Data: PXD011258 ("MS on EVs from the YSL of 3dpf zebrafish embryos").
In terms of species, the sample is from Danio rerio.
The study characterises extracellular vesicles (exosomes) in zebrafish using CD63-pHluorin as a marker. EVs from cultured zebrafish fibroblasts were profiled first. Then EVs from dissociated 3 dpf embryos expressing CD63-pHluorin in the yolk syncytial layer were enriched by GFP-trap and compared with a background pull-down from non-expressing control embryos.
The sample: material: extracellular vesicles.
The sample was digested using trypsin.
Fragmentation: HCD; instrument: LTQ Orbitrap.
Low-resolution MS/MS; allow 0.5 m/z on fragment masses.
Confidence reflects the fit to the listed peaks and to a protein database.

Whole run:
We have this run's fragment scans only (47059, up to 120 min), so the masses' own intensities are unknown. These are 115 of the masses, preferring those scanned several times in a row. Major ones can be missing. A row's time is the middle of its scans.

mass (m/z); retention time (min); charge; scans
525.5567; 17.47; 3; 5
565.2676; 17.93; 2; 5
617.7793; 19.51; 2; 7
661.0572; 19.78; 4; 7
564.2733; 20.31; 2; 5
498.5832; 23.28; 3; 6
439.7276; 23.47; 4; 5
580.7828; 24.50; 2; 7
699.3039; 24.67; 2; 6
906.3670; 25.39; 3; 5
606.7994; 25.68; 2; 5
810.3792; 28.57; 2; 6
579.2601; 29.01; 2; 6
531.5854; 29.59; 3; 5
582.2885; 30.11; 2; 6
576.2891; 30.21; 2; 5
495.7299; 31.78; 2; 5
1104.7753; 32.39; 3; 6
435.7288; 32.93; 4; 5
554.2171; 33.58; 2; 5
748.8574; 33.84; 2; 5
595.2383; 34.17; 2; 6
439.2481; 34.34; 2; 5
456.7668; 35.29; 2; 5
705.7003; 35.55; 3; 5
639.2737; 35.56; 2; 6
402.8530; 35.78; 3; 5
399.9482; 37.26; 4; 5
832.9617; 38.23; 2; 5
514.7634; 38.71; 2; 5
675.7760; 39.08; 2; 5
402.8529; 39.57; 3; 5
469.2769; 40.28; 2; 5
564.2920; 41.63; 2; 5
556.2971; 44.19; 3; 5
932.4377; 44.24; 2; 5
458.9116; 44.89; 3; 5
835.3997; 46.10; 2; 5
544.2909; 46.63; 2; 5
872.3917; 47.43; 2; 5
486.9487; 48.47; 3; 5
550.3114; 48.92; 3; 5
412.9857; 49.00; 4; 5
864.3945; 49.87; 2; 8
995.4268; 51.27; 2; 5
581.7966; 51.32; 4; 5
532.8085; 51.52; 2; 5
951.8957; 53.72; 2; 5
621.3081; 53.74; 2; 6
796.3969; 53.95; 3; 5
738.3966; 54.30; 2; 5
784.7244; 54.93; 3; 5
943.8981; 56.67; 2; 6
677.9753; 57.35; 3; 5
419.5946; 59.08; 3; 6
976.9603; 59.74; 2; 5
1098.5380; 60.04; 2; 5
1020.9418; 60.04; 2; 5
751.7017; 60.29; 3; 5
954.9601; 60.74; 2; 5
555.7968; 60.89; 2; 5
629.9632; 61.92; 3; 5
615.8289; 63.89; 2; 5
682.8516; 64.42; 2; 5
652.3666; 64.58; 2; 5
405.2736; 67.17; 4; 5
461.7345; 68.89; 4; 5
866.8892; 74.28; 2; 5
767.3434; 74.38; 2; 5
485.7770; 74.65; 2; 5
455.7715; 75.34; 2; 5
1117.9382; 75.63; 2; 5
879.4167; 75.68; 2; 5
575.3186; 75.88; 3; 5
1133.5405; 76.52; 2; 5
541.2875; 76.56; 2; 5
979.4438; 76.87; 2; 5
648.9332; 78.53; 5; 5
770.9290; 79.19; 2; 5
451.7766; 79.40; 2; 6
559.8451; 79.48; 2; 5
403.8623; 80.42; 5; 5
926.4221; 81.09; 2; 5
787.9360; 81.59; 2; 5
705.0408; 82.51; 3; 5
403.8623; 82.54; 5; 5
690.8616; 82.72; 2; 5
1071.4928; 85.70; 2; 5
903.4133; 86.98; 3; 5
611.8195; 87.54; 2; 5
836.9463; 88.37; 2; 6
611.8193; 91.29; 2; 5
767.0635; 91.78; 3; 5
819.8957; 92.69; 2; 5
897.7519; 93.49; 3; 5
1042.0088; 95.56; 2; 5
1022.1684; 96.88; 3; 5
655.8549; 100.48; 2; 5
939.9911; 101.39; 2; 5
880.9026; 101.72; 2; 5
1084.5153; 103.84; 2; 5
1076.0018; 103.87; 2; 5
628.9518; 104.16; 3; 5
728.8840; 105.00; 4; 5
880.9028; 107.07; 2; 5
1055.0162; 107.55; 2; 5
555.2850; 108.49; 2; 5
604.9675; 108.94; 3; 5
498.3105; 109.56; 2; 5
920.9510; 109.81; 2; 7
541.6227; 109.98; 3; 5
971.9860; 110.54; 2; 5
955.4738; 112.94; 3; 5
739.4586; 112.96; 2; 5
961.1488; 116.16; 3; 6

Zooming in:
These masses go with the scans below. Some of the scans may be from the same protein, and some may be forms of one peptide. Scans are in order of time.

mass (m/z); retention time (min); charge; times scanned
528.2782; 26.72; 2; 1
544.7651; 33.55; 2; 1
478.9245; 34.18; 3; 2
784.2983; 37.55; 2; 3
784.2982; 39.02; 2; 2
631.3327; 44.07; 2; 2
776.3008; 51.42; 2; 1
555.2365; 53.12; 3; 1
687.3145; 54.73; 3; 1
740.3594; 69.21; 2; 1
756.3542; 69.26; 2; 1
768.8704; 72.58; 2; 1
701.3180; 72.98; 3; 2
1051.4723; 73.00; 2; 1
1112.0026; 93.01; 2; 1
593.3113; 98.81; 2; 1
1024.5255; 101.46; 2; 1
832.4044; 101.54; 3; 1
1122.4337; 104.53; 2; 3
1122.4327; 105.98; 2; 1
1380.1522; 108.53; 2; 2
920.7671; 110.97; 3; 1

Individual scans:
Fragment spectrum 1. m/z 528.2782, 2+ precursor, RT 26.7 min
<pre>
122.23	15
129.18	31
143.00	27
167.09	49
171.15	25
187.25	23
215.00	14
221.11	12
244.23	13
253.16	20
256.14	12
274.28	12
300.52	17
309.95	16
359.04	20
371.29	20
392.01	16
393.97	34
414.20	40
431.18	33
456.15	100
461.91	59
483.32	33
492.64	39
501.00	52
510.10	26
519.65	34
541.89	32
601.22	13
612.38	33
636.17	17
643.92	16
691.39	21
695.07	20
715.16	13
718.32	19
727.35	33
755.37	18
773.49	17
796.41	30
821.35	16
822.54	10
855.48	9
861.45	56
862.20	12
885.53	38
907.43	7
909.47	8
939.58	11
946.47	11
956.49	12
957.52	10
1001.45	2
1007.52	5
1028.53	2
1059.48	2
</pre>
Peak assignments: 359.04 = y3+ +SPR, 456.15 = y4+ +P, 612.38 = y6+ +GV, 727.35 = y7+ +D, 885.53 = y9+ +TG, 956.49 = y10+ +A, 171.15 = b2+ +VA, 501.00 = b6+, 143.00 = a2+, 244.23 = a3+, 519.65 = precursor-H2O++
Proposed sequence: VATGDGVPSPR
Match confidence: 99%
From: Mannosyl-oligosaccharide glucosidase isoform X1 (mogs, A0AC58JCS0)

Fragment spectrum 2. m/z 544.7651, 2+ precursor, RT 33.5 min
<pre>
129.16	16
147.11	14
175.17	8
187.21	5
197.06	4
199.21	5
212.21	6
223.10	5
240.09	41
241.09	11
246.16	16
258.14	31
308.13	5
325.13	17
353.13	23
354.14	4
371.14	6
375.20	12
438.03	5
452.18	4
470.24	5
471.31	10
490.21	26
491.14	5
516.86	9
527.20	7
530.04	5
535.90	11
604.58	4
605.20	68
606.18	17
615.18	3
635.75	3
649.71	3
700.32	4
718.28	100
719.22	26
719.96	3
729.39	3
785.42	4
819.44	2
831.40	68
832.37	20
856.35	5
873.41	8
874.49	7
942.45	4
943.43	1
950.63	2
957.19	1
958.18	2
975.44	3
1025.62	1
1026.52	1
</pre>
Peak assignments: 175.17 = y1+ +R, 246.16 = y2+ +A, 375.20 = y3+ +E, 490.21 = y4+ +D, 605.20 = y5+ +D, 718.28 = y6+ +L, 831.40 = y7+ +I, 258.14 = b2+ +EQ, 371.14 = b3+ +I, 700.32 = y6-H2O+, 942.45 = y8-NH3+, 471.31 = y8-H2O++, 240.09 = b2-H2O+, 353.13 = b3-H2O+, 535.90 = precursor-H2O++, 491.14 = y4+ iso1, 606.18 = y5+ iso1, 719.22 = y6+ iso1, 832.37 = y7+ iso1, 943.43 = y8-NH3+ iso1
Proposed sequence: EQILDDEAR
Match confidence: 99%
From: Mannosyl-oligosaccharide glucosidase isoform X1 (mogs, A0AC58JCS0)

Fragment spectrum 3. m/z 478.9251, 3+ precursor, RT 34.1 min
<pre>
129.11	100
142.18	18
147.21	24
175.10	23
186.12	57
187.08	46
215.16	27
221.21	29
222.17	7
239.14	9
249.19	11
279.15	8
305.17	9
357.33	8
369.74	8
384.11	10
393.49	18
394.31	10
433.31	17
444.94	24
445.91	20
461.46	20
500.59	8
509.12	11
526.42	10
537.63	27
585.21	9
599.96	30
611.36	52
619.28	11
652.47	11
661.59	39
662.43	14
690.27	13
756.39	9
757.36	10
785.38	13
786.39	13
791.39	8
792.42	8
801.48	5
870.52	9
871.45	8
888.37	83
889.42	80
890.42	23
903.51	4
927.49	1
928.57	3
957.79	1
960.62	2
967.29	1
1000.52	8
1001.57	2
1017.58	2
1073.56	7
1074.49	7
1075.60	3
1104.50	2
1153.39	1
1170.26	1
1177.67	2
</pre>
Peak assignments: 147.21 = y1+ +K, 305.17 = y3+ +SA, 433.31 = y5+ +GA, 619.28 = y7+ +GE, 690.27 = y8+ +A, 791.39 = y9+ +T, 888.37 = y10+ +P, 444.94 = y10++, 509.12 = y11++ +K, 1073.56 = y12+ +G, 537.63 = y12++, 661.59 = y14++ +TF, 215.16 = b2+ +IT, 129.11 = y1-H2O+, 652.47 = y14-H2O++
Proposed sequence: ITFGKPTAGEGASAK
Match confidence: 99%
From: Mannosyl-oligosaccharide glucosidase isoform X1 (mogs, A0AC58JCS0)

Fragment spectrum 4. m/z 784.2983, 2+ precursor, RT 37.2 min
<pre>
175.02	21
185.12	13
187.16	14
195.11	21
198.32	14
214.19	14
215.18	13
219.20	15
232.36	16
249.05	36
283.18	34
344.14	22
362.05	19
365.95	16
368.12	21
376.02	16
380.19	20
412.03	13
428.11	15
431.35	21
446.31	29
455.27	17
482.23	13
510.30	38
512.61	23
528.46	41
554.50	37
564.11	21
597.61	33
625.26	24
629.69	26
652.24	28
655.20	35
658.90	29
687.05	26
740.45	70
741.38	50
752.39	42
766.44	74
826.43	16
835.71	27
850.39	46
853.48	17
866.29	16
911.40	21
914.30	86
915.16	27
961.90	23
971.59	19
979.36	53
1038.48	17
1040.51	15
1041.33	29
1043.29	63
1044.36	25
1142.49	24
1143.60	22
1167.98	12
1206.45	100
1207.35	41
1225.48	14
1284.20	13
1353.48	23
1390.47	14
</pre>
Peak assignments: 175.02 = y1+ +R, 232.36 = y2+ +G, 510.30 = y4+ +MM(+15.99), 625.26 = y5+ +D, 914.30 = y7+ +C(+57.02)E, 1043.29 = y8+ +E, 1206.45 = y9+ +Y, 1353.48 = y10+ +M(+15.99), 214.19 = y2-H2O+, 344.14 = b3-H2O+, 1040.51 = b8-H2O+, 187.16 = a2+, 362.05 = b3+ or y3-NH3+, 915.16 = y7+ iso1, 1044.36 = y8+ iso1, 1207.35 = y9+ iso1
Proposed sequence: ITM(+15.99)YEC(+57.02)EDMM(+15.99)GR
Match confidence: 55%
Other candidates: ITM(+15.99)YEC(+57.02)EDM(+15.99)MGR [45%]
The site of the modification is ambiguous.
From: Beta-crystallin A2 (cryba2a, Q6IQU2)

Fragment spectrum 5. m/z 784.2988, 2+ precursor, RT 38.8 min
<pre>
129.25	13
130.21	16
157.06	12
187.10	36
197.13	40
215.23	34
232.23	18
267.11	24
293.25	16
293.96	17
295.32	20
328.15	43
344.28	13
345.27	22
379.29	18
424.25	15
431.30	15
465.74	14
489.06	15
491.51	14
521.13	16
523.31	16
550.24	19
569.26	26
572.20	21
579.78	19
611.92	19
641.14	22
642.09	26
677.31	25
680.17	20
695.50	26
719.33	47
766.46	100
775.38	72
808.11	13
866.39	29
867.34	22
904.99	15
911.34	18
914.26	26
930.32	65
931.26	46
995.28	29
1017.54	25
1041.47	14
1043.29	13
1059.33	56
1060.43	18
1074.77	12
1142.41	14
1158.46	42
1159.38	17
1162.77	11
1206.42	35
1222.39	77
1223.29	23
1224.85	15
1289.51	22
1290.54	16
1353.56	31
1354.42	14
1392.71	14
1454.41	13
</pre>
Peak assignments: 232.23 = y2+ +GR, 379.29 = y3+ +M(+15.99), 641.14 = y5+ +DM(+15.99), 930.32 = y7+ +C(+57.02)E, 465.74 = y7++, 1059.33 = y8+ +E, 1222.39 = y9+ +Y, 611.92 = y9++, 1353.56 = y10+ +M, 677.31 = y10++, 1454.41 = y11+ +T, 215.23 = b2+ +IT, 157.06 = y1-H2O+, 197.13 = b2-H2O+, 328.15 = b3-H2O+, 187.10 = a2+, 775.38 = precursor-H2O++, 931.26 = y7+ iso1, 1060.43 = y8+ iso1, 1223.29 = y9+ iso1, 1354.42 = y10+ iso1
Proposed sequence: ITMYEC(+57.02)EDM(+15.99)M(+15.99)GR
Match confidence: 99%
From: Beta-crystallin A2 (cryba2a, Q6IQU2)

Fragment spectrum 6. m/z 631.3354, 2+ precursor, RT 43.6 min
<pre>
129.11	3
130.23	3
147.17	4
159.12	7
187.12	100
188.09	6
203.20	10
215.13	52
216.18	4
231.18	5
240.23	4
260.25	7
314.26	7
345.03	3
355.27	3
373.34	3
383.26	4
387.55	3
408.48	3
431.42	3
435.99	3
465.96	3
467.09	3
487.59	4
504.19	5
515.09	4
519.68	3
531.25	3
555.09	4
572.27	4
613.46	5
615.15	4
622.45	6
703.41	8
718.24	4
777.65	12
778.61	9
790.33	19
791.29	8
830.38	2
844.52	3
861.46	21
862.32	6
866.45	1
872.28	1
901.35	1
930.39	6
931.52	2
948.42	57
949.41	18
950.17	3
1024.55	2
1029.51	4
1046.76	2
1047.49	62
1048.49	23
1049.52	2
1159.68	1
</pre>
Peak assignments: 147.17 = y1+ +K, 260.25 = y2+ +L, 504.19 = y4+ +ED, 703.41 = y6+ +AQ, 790.33 = y7+ +S, 861.46 = y8+ +A, 431.42 = y8++, 948.42 = y9+ +S, 1047.49 = y10+ +V, 215.13 = b2+ +TI, 314.26 = b3+ +V, 129.11 = y1-H2O+, 844.52 = y8-NH3+, 930.39 = y9-H2O+, 1029.51 = y10-H2O+, 383.26 = b4-H2O+, 187.12 = a2+, 373.34 = a4+, 622.45 = precursor-H2O++, 791.29 = y7+ iso1, 862.32 = y8+ iso1, 949.41 = y9+ iso1, 1048.49 = y10+ iso1
Proposed sequence: TIVSASAQEDLK
Match confidence: 99%
From: Protein kinase C and casein kinase substrate in neurons protein 1 (pacsin1b, Q4V920)

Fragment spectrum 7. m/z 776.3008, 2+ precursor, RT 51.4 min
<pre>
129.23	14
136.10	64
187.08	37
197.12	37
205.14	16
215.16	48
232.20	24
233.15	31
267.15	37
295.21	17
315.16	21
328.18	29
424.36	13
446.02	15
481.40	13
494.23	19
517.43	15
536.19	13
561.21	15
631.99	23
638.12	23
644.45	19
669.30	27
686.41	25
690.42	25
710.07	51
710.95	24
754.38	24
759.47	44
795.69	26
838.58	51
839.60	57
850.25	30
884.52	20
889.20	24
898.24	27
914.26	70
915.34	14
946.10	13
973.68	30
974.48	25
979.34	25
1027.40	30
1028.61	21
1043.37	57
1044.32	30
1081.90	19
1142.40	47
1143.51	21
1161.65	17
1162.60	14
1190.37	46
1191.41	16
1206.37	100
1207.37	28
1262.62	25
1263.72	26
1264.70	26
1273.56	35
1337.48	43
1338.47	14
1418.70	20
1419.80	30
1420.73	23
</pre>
Against scan 5, the neutral mass is about 16.00 Da lighter. The peaks in common include that scan's b2+ and y2+. Moved by the same mass, divided by the ion's charge: that scan's y7+ to 914.26, y8+ to 1043.37, y9+ to 1206.37, y10+ to 1337.48, y10++ to 669.30.
Peak assignments: 232.20 = y2+ +GR, 754.38 = y6+, 914.26 = y7+ +C(+57.02), 1043.37 = y8+ +E, 1206.37 = y9+ +Y, 1337.48 = y10+ +M, 669.30 = y10++, 215.16 = b2+ +IT, 197.12 = b2-H2O+, 328.18 = b3-H2O+, 187.08 = a2+, 136.10 = Imm-Y, 915.34 = y7+ iso1, 1044.32 = y8+ iso1, 1207.37 = y9+ iso1, 1338.47 = y10+ iso1
Proposed sequence: ITMYEC(+57.02)EDM(+15.99)MGR
Match confidence: 55%
Other candidates: ITMYEC(+57.02)EDMM(+15.99)GR [40%]
The site of the modification is ambiguous.
From: Beta-crystallin A2 (cryba2a, Q6IQU2)

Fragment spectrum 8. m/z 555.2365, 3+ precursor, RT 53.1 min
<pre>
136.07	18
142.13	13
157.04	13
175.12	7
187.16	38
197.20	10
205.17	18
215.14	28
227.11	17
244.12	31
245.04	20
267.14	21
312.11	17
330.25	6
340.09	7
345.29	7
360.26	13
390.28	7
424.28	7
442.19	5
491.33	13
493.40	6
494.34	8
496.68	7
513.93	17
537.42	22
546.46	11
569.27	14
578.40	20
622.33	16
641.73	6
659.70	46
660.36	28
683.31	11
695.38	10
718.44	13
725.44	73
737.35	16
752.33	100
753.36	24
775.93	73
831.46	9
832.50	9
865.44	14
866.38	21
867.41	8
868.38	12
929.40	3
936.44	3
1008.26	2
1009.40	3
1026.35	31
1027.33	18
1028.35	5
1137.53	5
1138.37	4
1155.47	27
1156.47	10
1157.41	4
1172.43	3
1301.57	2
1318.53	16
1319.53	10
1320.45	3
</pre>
Compared with scan 5, the neutral mass is about 96.10 Da heavier. Shared peaks include that scan's b2+. Shifted by that mass, divided by the ion's charge: that scan's y5+ to 737.35 (y6+ here), y7+ to 1026.35 (y8+ here), y7++ to 513.93 (y8++ here), y8+ to 1155.47 (y9+ here), y9+ to 1318.53 (y10+ here).
Peak assignments: 360.26 = y3+ +GRK, 491.33 = y4+ +M, 622.33 = y5+ +M, 737.35 = y6+ +D, 866.38 = y7+ +E, 1026.35 = y8+ +C(+57.02), 513.93 = y8++, 1155.47 = y9+ +E, 1318.53 = y10+ +Y, 659.70 = y10++, 725.44 = y11++ +M, 775.93 = y12++ +T, 215.14 = b2+ +IT, 1009.40 = y8-NH3+, 1137.53 = y9-H2O+, 569.27 = y9-H2O++, 1301.57 = y10-NH3+, 197.20 = b2-H2O+, 187.16 = a2+, 578.40 = y9++ or b9-H2O++, 136.07 = Imm-Y, 867.41 = y7+ iso1, 1027.33 = y8+ iso1, 1138.37 = y9-H2O+ iso1, 1156.47 = y9+ iso1, 1319.53 = y10+ iso1
Proposed sequence: ITMYEC(+57.02)EDMMGRK
Match confidence: 99%
From: Beta-crystallin A2 (cryba2a, Q6IQU2)

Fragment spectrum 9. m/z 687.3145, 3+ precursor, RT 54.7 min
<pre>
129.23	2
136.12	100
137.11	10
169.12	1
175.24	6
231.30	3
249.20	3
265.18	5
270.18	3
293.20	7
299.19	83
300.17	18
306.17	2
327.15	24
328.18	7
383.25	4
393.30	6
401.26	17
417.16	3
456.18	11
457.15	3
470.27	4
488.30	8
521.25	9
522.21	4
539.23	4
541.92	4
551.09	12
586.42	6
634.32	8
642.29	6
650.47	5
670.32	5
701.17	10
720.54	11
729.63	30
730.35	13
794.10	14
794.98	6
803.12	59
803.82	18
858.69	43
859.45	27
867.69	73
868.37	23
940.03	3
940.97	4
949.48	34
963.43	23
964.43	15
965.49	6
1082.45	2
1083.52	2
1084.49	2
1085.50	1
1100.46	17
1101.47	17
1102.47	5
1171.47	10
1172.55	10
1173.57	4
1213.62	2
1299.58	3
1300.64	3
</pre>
Peak assignments: 306.17 = y2+ +MR, 393.30 = y3+ +S, 521.25 = y4+ +Q, 634.32 = y5+ +I, 963.43 = y8+ +SNQ, 1100.46 = y9+ +H, 551.09 = y9++, 1171.47 = y10+ +A, 586.42 = y10++, 1299.58 = y11+ +Q, 650.47 = y11++, 701.17 = y12++ +T, 729.63 = y13++ +G, 803.12 = y14++ +F, 867.69 = y15++ +E, 327.15 = b2+ +YY, 456.18 = b3+ +E, 1082.45 = y9-H2O+, 541.92 = y9-H2O++, 720.54 = y13-H2O++, 940.03 = y16-H2O++, 299.19 = a2+, 136.12 = Imm-Y, 457.15 = b3+ iso1, 522.21 = y4+ iso1, 964.43 = y8+ iso1
Proposed sequence: YYEFGTQAHSNQIQSMR
Match confidence: 99%
From: Beta-crystallin A2 (cryba2a, Q6IQU2)

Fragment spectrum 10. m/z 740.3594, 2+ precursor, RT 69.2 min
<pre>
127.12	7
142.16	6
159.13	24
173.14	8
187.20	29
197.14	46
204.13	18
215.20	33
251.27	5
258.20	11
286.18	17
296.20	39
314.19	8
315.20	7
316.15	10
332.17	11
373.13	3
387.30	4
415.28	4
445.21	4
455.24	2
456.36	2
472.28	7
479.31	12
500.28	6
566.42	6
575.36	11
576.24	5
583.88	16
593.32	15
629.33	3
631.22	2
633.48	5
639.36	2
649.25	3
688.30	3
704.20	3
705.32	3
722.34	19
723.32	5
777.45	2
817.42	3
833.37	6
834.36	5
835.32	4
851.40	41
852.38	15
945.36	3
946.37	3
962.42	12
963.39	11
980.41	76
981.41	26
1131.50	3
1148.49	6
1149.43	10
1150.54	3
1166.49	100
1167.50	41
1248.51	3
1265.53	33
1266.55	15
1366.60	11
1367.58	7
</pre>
Peak assignments: 204.13 = y2+ +GK, 332.17 = y3+ +Q, 479.31 = y4+ +F, 593.32 = y5+ +N, 722.34 = y6+ +E, 851.40 = y7+ +E, 980.41 = y8+ +E, 1166.49 = y9+ +W, 583.88 = y9++, 1265.53 = y10+ +V, 633.48 = y10++, 1366.60 = y11+ +T, 215.20 = b2+ +IT, 314.19 = b3+ +V, 500.28 = b4+ +W, 629.33 = b5+ +E, 705.32 = y6-NH3+, 833.37 = y7-H2O+, 962.42 = y8-H2O+, 1149.43 = y9-NH3+, 197.14 = b2-H2O+, 296.20 = b3-H2O+, 1131.50 = b9-NH3+, 286.18 = a3+, 472.28 = a4+, 187.20 = a2+ or y2-NH3+, 159.13 = Imm-W, 723.32 = y6+ iso1, 852.38 = y7+ iso1, 981.41 = y8+ iso1, 1150.54 = y9-NH3+ iso1, 1167.50 = y9+ iso1, 1266.55 = y10+ iso1, 1367.58 = y11+ iso1
Proposed sequence: ITVWEEENFQGK
Match confidence: 99%
From: Beta-crystallin A2 (cryba2a, Q6IQU2)

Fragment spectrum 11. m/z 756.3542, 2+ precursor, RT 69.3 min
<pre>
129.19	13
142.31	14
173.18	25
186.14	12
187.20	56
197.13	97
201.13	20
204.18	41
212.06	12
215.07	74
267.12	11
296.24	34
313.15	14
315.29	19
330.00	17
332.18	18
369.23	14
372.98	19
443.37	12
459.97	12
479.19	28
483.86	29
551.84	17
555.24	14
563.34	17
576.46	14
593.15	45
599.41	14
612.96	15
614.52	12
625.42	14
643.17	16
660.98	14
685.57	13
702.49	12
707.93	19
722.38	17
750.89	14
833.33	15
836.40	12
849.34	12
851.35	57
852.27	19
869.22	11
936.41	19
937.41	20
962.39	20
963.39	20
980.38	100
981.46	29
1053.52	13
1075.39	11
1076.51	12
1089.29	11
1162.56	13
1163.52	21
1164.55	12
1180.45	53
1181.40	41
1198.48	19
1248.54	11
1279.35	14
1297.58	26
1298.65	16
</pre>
Against scan 10, the neutral mass is about 31.99 Da heavier. Recurring here: that scan's b2+, y2+, y3+, y4+, y5+, y6+, y7+ and y8+. Shifted by that mass: scan 10's y9+ to 1198.48, y10+ to 1297.58.
Peak assignments: 204.18 = y2+ +GK, 332.18 = y3+ +Q, 479.19 = y4+ +F, 593.15 = y5+ +N, 722.38 = y6+ +E, 851.35 = y7+ +E, 980.38 = y8+ +E, 1198.48 = y9+ +W(+31.99), 1297.58 = y10+ +V, 215.07 = b2+ +IT, 1180.45 = b9+, 186.14 = y2-H2O+, 833.33 = y7-H2O+, 962.39 = y8-H2O+, 197.13 = b2-H2O+, 296.24 = b3-H2O+, 643.17 = b5-H2O+, 1163.52 = b9-NH3+, 187.20 = a2+, 852.27 = y7+ iso1, 981.46 = y8+ iso1, 1164.55 = b9-NH3+ iso1, 1181.40 = b9+ iso1, 1298.65 = y10+ iso1
Proposed sequence: ITVW(+31.99)EEENFQGK
Match confidence: 90%
From: Beta-crystallin A2 (cryba2a, Q6IQU2)

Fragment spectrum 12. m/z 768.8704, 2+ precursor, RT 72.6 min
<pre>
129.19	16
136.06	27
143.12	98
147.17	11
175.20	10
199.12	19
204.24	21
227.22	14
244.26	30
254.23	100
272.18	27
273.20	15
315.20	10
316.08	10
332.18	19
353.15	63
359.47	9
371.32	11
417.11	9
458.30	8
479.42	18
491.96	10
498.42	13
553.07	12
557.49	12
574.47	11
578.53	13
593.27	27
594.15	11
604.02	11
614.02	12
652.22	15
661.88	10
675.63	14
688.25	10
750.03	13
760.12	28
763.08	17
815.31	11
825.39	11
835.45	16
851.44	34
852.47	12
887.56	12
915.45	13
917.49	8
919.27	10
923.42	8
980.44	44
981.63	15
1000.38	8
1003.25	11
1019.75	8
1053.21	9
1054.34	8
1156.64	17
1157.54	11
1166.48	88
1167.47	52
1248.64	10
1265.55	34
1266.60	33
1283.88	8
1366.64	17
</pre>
Relative to scan 10, this peptide measures about 57.02 Da heavier. Recurring here: that scan's y2+, y3+, y5+, y7+, y8+, y9+, y10+ and y11+. Shifted by that mass: that scan's b2+ to 272.18, b3+ to 371.32.
Peak assignments: 147.17 = y1+ +K, 204.24 = y2+ +G, 332.18 = y3+ +Q, 593.27 = y5+ +NF, 851.44 = y7+ +EE, 980.44 = y8+ +E, 1166.48 = y9+ +W, 1265.55 = y10+ +V, 1366.64 = y11+ +T, 272.18 = b2+ +(+57.02)-IT, 371.32 = b3+ +V, 815.31 = b6+ +WEE, 129.19 = y1-H2O+, 315.20 = y3-NH3+, 254.23 = b2-H2O+, 353.15 = b3-H2O+, 143.12 = a1+, 244.26 = a2+, 760.12 = precursor-H2O++, 594.15 = y5+ iso1, 852.47 = y7+ iso1, 981.63 = y8+ iso1, 1167.47 = y9+ iso1, 1266.60 = y10+ iso1
Proposed sequence: (+57.02)-ITVWEEENFQGK
Match confidence: 85%
From: Beta-crystallin A2 (cryba2a, Q6IQU2)

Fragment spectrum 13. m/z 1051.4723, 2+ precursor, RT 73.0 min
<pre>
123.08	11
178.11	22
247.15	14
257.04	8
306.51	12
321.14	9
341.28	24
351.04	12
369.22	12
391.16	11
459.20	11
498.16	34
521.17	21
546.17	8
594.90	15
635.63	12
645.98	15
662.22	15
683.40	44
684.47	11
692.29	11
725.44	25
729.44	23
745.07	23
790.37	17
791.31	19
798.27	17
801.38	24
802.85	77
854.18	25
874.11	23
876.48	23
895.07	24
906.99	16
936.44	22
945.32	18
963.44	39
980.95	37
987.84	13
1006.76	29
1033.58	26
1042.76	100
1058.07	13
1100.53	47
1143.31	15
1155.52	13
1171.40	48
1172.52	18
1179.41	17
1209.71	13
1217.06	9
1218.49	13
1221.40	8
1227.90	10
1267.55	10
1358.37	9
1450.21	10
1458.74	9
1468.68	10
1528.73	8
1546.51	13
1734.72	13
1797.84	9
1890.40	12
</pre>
Against scan 9, the neutral mass is about 42.01 Da heavier. The peaks in common include scan 9's y4+, y8+, y9+, y10+, y13++ and y14++. Moved by the same mass: that scan's b2+ to 369.22, b3+ to 498.16.
Peak assignments: 521.17 = y4+, 876.48 = y7+ +NQI, 963.44 = y8+ +S, 1100.53 = y9+ +H, 1171.40 = y10+ +A, 729.44 = y13++ +GTQ, 802.85 = y14++ +F, 369.22 = b2+ +(+42.01)-YY, 498.16 = b3+ +E, 1468.68 = b12+, 791.31 = b13++ +I, 351.04 = b2-H2O+, 178.11 = a1+, 341.28 = a2+, 1042.76 = precursor-H2O++, 1172.52 = y10+ iso1
Proposed sequence: (+42.01)-YYEFGTQAHSNQIQSMR
Match confidence: 80%
From: Beta-crystallin A2 (cryba2a, Q6IQU2), if the peptide is right

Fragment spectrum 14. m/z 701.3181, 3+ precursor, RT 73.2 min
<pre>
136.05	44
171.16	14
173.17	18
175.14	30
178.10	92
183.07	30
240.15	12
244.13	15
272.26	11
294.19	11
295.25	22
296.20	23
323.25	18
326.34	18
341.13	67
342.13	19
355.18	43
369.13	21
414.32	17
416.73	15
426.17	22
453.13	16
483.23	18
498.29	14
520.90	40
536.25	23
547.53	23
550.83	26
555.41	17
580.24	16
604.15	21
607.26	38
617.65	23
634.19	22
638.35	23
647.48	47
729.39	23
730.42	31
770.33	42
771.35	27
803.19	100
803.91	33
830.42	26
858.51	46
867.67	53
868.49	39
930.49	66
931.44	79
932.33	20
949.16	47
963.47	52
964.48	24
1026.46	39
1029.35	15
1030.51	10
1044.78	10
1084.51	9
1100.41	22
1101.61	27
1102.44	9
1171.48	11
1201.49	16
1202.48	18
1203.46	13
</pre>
Against scan 9, the neutral mass is about 42.01 Da heavier. Recurring here: scan 9's y5+, y8+, y9+, y9++, y10+, y13++ and y15++. Moved by the same mass: that scan's b2+ to 369.13, b3+ to 498.29.
Peak assignments: 175.14 = y1+ +R, 634.19 = y5+, 963.47 = y8+ +SNQ, 1100.41 = y9+ +H, 550.83 = y9++, 1171.48 = y10+ +A, 729.39 = y13++ +GTQ, 867.67 = y15++ +EF, 949.16 = y16++ +Y, 369.13 = b2+ +(+42.01)-YY, 498.29 = b3+ +E, 931.44 = b7+, 178.10 = a1+, 341.13 = a2+, 803.19 = y14++ or b6+, 136.05 = Imm-Y, 932.33 = b7+ iso1
Proposed sequence: (+42.01)-YYEFGTQAHSNQIQSMR
Match confidence: 90%
From: Beta-crystallin A2 (cryba2a, Q6IQU2)

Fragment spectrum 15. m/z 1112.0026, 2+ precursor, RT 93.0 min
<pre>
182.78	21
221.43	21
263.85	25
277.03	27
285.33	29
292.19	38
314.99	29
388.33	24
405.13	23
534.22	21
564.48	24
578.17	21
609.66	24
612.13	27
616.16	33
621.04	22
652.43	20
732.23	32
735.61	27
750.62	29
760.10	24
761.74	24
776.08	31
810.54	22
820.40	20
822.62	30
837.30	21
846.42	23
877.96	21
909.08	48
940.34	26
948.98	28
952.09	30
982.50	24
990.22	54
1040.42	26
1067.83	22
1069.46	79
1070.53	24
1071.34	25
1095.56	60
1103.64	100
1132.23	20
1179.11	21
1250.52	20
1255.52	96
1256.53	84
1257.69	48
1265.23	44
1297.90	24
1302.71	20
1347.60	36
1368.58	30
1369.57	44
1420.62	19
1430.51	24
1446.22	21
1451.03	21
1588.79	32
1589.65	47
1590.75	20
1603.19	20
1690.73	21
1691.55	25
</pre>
Peak assignments: 940.34 = y8+, 1069.46 = y9+ +E, 1255.52 = y10+ +W, 1368.58 = y11+ +I, 1588.79 = y13+ +GY, 292.19 = b2+ +QY, 405.13 = b3+ +L, 534.22 = b4+ +E, 388.33 = b3-NH3+, 837.30 = b7-H2O+, 1070.53 = y9+ iso1, 1256.53 = y10+ iso1
Proposed sequence: QYLETGYIWEQYNDSTGR
Match confidence: 90%
From: Mannosyl-oligosaccharide glucosidase isoform X1 (mogs, A0AC58JCS0)

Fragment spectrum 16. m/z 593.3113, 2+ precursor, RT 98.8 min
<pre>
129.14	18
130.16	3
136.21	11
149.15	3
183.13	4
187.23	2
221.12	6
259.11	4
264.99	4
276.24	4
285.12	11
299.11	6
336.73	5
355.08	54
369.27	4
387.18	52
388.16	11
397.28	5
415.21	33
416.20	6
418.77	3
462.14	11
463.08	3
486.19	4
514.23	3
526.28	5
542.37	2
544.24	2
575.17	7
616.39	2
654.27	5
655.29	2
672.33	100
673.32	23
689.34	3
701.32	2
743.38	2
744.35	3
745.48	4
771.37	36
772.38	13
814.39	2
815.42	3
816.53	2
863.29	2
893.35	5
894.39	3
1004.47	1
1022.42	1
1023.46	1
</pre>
Peak assignments: 276.24 = y2+ +EK, 462.14 = y4+ +GE, 672.33 = y6+ +PI, 336.73 = y6++, 771.37 = y7+ +V, 415.21 = b4+, 514.23 = b5+ +V, 129.14 = y1-H2O+, 654.27 = y6-H2O+, 299.11 = b3-NH3+, 397.28 = b4-H2O+, 893.35 = b9-NH3+, 1022.42 = b10-NH3+, 486.19 = a5+, 387.18 = a4+ or y3-H2O+, 416.20 = b4+ iso1, 463.08 = y4+ iso1, 673.32 = y6+ iso1, 772.38 = y7+ iso1, 894.39 = b9-NH3+ iso1
Proposed sequence: (-17.03)-QFGVVPIGEEK
Match confidence: 99%
From: DMbeta1 (gpm6aa, Q8UUT4)

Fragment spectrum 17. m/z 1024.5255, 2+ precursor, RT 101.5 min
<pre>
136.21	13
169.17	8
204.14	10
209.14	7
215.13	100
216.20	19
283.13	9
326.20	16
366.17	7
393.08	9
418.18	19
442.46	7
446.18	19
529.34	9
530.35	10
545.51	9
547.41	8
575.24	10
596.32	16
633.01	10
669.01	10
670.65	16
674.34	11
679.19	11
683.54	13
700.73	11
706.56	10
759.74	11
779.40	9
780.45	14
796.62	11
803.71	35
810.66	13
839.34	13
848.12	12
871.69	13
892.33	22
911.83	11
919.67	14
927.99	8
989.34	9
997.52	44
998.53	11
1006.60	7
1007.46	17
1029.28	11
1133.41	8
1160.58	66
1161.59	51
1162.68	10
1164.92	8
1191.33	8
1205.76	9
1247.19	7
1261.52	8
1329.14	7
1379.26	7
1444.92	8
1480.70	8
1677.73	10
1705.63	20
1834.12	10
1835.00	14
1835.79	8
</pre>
Peak assignments: 215.13 = y2+ +PV, 1835.00 = y17+, 442.46 = b4+, 529.34 = b5+ +S, 997.52 = b10+, 1160.58 = b11+ +Y, 803.71 = b15++, 1834.12 = b17+ +VE, 326.20 = y3-H2O+, 1444.92 = y13-H2O+, 136.21 = Imm-Y, 998.53 = b10+ iso1, 1161.59 = b11+ iso1
Proposed sequence: GRLDSGQLGLYPANYVEPV
Match confidence: 99%
From: Protein kinase C and casein kinase substrate in neurons protein 1 (pacsin1b, Q4V920)

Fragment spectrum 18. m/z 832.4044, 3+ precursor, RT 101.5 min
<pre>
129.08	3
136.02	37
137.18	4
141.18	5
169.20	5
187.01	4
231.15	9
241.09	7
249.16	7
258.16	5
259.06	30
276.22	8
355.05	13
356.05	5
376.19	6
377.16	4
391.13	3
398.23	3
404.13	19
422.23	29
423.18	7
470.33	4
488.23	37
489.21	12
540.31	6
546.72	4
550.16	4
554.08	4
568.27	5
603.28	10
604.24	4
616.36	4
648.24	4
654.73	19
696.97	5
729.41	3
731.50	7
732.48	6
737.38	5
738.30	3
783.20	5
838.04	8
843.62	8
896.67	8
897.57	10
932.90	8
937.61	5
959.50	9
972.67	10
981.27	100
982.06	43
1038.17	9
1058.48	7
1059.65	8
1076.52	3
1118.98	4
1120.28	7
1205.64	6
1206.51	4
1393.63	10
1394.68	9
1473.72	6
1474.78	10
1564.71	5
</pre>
Peak assignments: 276.22 = y2+ +EK, 391.13 = y3+ +D, 488.23 = y4+ +P, 603.28 = y5+ +D, 731.50 = y6+ +K, 959.50 = y8+ +EV, 1058.48 = y9+ +V, 1205.64 = y10+ +F, 1393.63 = y12+ +GM, 981.27 = y18++, 654.73 = y18+++, 259.06 = b2+ +EE, 422.23 = b3+ +Y, 129.08 = y1-H2O+, 258.16 = y2-H2O+, 470.33 = y4-H2O+, 241.09 = b2-H2O+, 404.13 = b3-H2O+, 231.15 = a2+, 136.02 = Imm-Y, 423.18 = b3+ iso1, 489.21 = y4+ iso1, 604.24 = y5+ iso1, 1206.51 = y10+ iso1, 1394.68 = y12+ iso1
Proposed sequence: EEYLPATQGLGMFVEVKDPDEK
Match confidence: 99%
From: Tmed9 protein (tmed9, Q561X2)

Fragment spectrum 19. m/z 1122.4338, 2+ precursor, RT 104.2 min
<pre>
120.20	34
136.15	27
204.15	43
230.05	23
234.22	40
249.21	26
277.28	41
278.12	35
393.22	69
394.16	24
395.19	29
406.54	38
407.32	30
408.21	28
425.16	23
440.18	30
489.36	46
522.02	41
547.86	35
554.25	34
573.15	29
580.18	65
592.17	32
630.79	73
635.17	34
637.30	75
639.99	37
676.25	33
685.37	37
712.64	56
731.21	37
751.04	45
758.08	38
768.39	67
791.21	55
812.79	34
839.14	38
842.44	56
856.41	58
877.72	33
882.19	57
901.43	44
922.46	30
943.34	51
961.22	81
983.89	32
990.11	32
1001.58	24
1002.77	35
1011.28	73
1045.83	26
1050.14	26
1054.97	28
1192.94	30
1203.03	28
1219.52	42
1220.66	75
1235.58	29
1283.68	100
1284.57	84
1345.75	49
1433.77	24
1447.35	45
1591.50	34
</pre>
Peak assignments: 234.22 = y2+ +SK, 580.18 = y4+ +WC(+57.02), 637.30 = y5+ +G, 768.39 = y6+ +M, 1283.68 = y11+, 277.28 = b2+ +FE, 961.22 = b7+, 943.34 = b7-H2O+, 249.21 = a2+, 839.14 = y14++ or y7+, 136.15 = Imm-Y, 1284.57 = y11+ iso1
Proposed sequence: FEMC(+57.02)DDYPSLM(+15.99)AMGWC(+57.02)SK
Match confidence: 99%
From: Beta-crystallin A2 (cryba2a, Q6IQU2)

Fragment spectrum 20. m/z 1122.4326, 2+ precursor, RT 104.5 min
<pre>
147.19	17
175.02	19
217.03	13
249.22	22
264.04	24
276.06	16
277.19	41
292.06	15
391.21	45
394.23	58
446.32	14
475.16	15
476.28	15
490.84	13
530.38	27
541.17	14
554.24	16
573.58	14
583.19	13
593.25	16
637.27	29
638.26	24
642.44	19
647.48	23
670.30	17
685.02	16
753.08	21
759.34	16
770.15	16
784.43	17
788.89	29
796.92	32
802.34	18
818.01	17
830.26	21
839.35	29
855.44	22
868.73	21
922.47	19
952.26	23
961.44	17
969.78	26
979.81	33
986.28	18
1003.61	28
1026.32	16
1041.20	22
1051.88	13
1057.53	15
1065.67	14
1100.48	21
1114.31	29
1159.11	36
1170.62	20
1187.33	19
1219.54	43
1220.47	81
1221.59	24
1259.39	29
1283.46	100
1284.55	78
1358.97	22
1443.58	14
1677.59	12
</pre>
Same precursor as scan 19 and at about the same time. A modification may sit on another residue here, which would move the fragments between the two sites. Recurring here: scan 19's b2+, b7+, y5+ and y11+.
Peak assignments: 147.19 = y1+ +K, 394.23 = y3+ +C(+57.02)S, 637.27 = y5+ +GW, 784.43 = y6+ +M(+15.99), 855.44 = y7+ +A, 1283.46 = y11+, 642.44 = y11++, 277.19 = b2+ +FE, 961.44 = b7+, 249.22 = a2+, 1284.55 = y11+ iso1
Proposed sequence: FEMC(+57.02)DDYPSLMAM(+15.99)GWC(+57.02)SK
Match confidence: 80%
Other candidates: FEMC(+57.02)DDYPSLM(+15.99)AMGWC(+57.02)SK [10%]
The site of the modification is ambiguous.
From: Beta-crystallin A2 (cryba2a, Q6IQU2)

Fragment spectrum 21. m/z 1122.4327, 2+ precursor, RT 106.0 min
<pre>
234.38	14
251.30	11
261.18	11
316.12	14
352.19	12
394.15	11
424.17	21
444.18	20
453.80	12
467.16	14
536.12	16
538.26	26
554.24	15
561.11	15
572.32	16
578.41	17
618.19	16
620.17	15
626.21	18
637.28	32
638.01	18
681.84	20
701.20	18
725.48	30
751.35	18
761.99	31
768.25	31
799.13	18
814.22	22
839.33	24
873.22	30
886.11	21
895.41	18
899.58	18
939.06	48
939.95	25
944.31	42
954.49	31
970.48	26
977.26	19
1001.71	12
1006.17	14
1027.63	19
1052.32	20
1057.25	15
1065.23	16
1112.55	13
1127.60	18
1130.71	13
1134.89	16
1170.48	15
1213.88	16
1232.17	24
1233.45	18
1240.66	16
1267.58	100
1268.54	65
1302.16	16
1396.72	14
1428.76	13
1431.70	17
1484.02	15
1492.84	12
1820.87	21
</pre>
Peak assignments: 394.15 = y3+ +C(+57.02)SK, 637.28 = y5+ +GW, 768.25 = y6+ +M, 839.33 = y7+ +A, 970.48 = y8+ +M, 1170.48 = y10+ +SL, 1267.58 = y11+ +P, 424.17 = b3+ +FEM(+15.99), 814.22 = b6+ +C(+57.02)DD, 977.26 = b7+ +Y, 620.17 = y5-NH3+, 751.35 = y6-NH3+, 1268.54 = y11+ iso1
Proposed sequence: FEM(+15.99)C(+57.02)DDYPSLMAMGWC(+57.02)SK
Match confidence: 99%
From: Beta-crystallin A2 (cryba2a, Q6IQU2)

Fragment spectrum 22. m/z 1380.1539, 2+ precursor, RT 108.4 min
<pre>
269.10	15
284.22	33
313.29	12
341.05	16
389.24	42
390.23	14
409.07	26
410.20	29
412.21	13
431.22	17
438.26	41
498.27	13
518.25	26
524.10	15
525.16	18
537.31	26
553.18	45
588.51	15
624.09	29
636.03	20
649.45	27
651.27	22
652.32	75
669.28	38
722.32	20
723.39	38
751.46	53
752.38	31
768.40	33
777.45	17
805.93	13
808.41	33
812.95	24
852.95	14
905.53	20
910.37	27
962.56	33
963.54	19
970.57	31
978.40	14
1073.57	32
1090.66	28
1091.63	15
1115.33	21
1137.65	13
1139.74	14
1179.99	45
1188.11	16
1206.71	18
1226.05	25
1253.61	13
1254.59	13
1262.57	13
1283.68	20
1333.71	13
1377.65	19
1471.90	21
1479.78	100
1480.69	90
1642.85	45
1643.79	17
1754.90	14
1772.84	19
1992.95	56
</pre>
Peak assignments: 389.24 = y3+ +LEK, 649.45 = y5+ +FI, 777.45 = y6+ +Q, 905.53 = y7+ +Q, 962.56 = y8+ +G, 1090.66 = y9+ +Q, 1253.61 = y10+ +Y, 1479.78 = y12+ +PE, 1642.85 = y13+ +Y, 669.28 = b6+, 768.40 = b7+ +V, 1377.65 = b12+, 1073.57 = y9-NH3+, 812.95 = y13-H2O++, 1754.90 = y14-NH3+, 651.27 = b6-H2O+, 652.32 = b6-NH3+, 751.46 = b7-NH3+, 808.41 = b8-NH3+, 970.57 = b9-H2O+, 1262.57 = b11-H2O+, 390.23 = y3+ iso1, 752.38 = b7-NH3+ iso1, 963.54 = y8+ iso1, 1091.63 = y9+ iso1, 1480.69 = y12+ iso1, 1643.79 = y13+ iso1
Proposed sequence: VDNGPWVGYEYPEYQGQQFILEK
Match confidence: 99%
From: Beta-crystallin A2 (cryba2a, Q6IQU2)

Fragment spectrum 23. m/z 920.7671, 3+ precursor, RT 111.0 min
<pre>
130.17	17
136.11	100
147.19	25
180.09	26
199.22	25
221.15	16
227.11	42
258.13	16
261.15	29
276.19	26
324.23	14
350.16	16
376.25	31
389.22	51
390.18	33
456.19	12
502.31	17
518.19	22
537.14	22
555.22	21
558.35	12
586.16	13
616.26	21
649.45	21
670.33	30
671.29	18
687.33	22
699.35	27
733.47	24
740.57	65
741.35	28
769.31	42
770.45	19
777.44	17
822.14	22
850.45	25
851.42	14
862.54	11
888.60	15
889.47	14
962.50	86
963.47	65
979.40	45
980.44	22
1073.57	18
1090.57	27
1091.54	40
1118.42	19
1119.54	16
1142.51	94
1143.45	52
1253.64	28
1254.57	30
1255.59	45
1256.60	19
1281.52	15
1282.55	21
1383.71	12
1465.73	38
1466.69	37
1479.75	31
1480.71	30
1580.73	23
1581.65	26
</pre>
Relative to scan 22, this peptide measures about 0.99 Da heavier. Shared peaks include scan 22's y3+, y5+, y6+, y8+, y9+, y10+ and y12+.
Peak assignments: 147.19 = y1+ +K, 276.19 = y2+ +E, 389.22 = y3+ +L, 502.31 = y4+ +I, 649.45 = y5+ +F, 777.44 = y6+ +Q, 962.50 = y8+ +GQ, 1090.57 = y9+ +Q, 1253.64 = y10+ +Y, 1479.75 = y12+ +PE, 740.57 = y12++, 822.14 = y13++ +Y, 670.33 = b6+, 769.31 = b7+ +V, 1118.42 = b10+ +GYE, 1281.52 = b11+ +Y, 258.13 = y2-H2O+, 1073.57 = y9-NH3+, 456.19 = a5+, 136.11 = Imm-Y, 770.45 = b7+ iso1, 963.47 = y8+ iso1, 1119.54 = b10+ iso1, 1480.71 = y12+ iso1
Proposed sequence: VDN(+0.98)GPWVGYEYPEYQGQQFILEK
Match confidence: 90%
From: Beta-crystallin A2 (cryba2a, Q6IQU2)

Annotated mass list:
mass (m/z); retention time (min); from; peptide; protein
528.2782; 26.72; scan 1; VATGDGVPSPR; mogs
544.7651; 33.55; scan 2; EQILDDEAR; mogs
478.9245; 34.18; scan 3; ITFGKPTAGEGASAK; mogs
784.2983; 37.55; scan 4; ITM(+15.99)YEC(+57.02)EDMM(+15.99)GR (site uncertain); cryba2a
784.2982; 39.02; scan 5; ITMYEC(+57.02)EDM(+15.99)M(+15.99)GR; cryba2a
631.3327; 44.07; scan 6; TIVSASAQEDLK; pacsin1b
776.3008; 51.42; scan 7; ITMYEC(+57.02)EDM(+15.99)MGR (site uncertain); cryba2a
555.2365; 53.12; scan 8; ITMYEC(+57.02)EDMMGRK; cryba2a
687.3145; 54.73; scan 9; YYEFGTQAHSNQIQSMR; cryba2a
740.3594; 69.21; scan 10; ITVWEEENFQGK; cryba2a
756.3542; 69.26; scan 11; ITVW(+31.99)EEENFQGK; cryba2a
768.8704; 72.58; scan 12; (+57.02)-ITVWEEENFQGK; cryba2a
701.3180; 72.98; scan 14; (+42.01)-YYEFGTQAHSNQIQSMR; cryba2a
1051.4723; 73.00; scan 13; (+42.01)-YYEFGTQAHSNQIQSMR (uncertain); cryba2a, if the peptide is right
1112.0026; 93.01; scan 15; QYLETGYIWEQYNDSTGR; mogs
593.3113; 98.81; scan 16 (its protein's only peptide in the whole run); (-17.03)-QFGVVPIGEEK; gpm6aa (rests on one peptide)
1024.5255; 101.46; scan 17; GRLDSGQLGLYPANYVEPV; pacsin1b
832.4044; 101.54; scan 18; EEYLPATQGLGMFVEVKDPDEK; tmed9
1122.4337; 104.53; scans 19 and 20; FEMC(+57.02)DDYPSLM(+15.99)AMGWC(+57.02)SK; cryba2a
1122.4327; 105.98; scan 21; FEM(+15.99)C(+57.02)DDYPSLMAMGWC(+57.02)SK; cryba2a
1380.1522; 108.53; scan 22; VDNGPWVGYEYPEYQGQQFILEK; cryba2a
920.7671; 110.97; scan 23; VDN(+0.98)GPWVGYEYPEYQGQQFILEK; cryba2a

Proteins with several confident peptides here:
- Scans 1, 2, 3 and 15: 4 peptides of Mannosyl-oligosaccharide glucosidase isoform X1 (mogs, A0AC58JCS0). These scans cover residues 8-18, 239-253, 475-483 and 802-819 of its 841 residues.
- Scans 4, 5, 7, 8, 9, 10, 11, 12, 14, 19, 20, 21, 22 and 23: 6 peptides of Beta-crystallin A2 (cryba2a, Q6IQU2). These scans cover residues 15-26, 50-72, 108-138 and 177-193 of its 197 residues. Scan 13 may belong here too.
- Scans 6 and 17: 2 peptides of Protein kinase C and casein kinase substrate in neurons protein 1 (pacsin1b, Q4V920). These scans cover residues 273-284 and 427-445 of its 445 residues.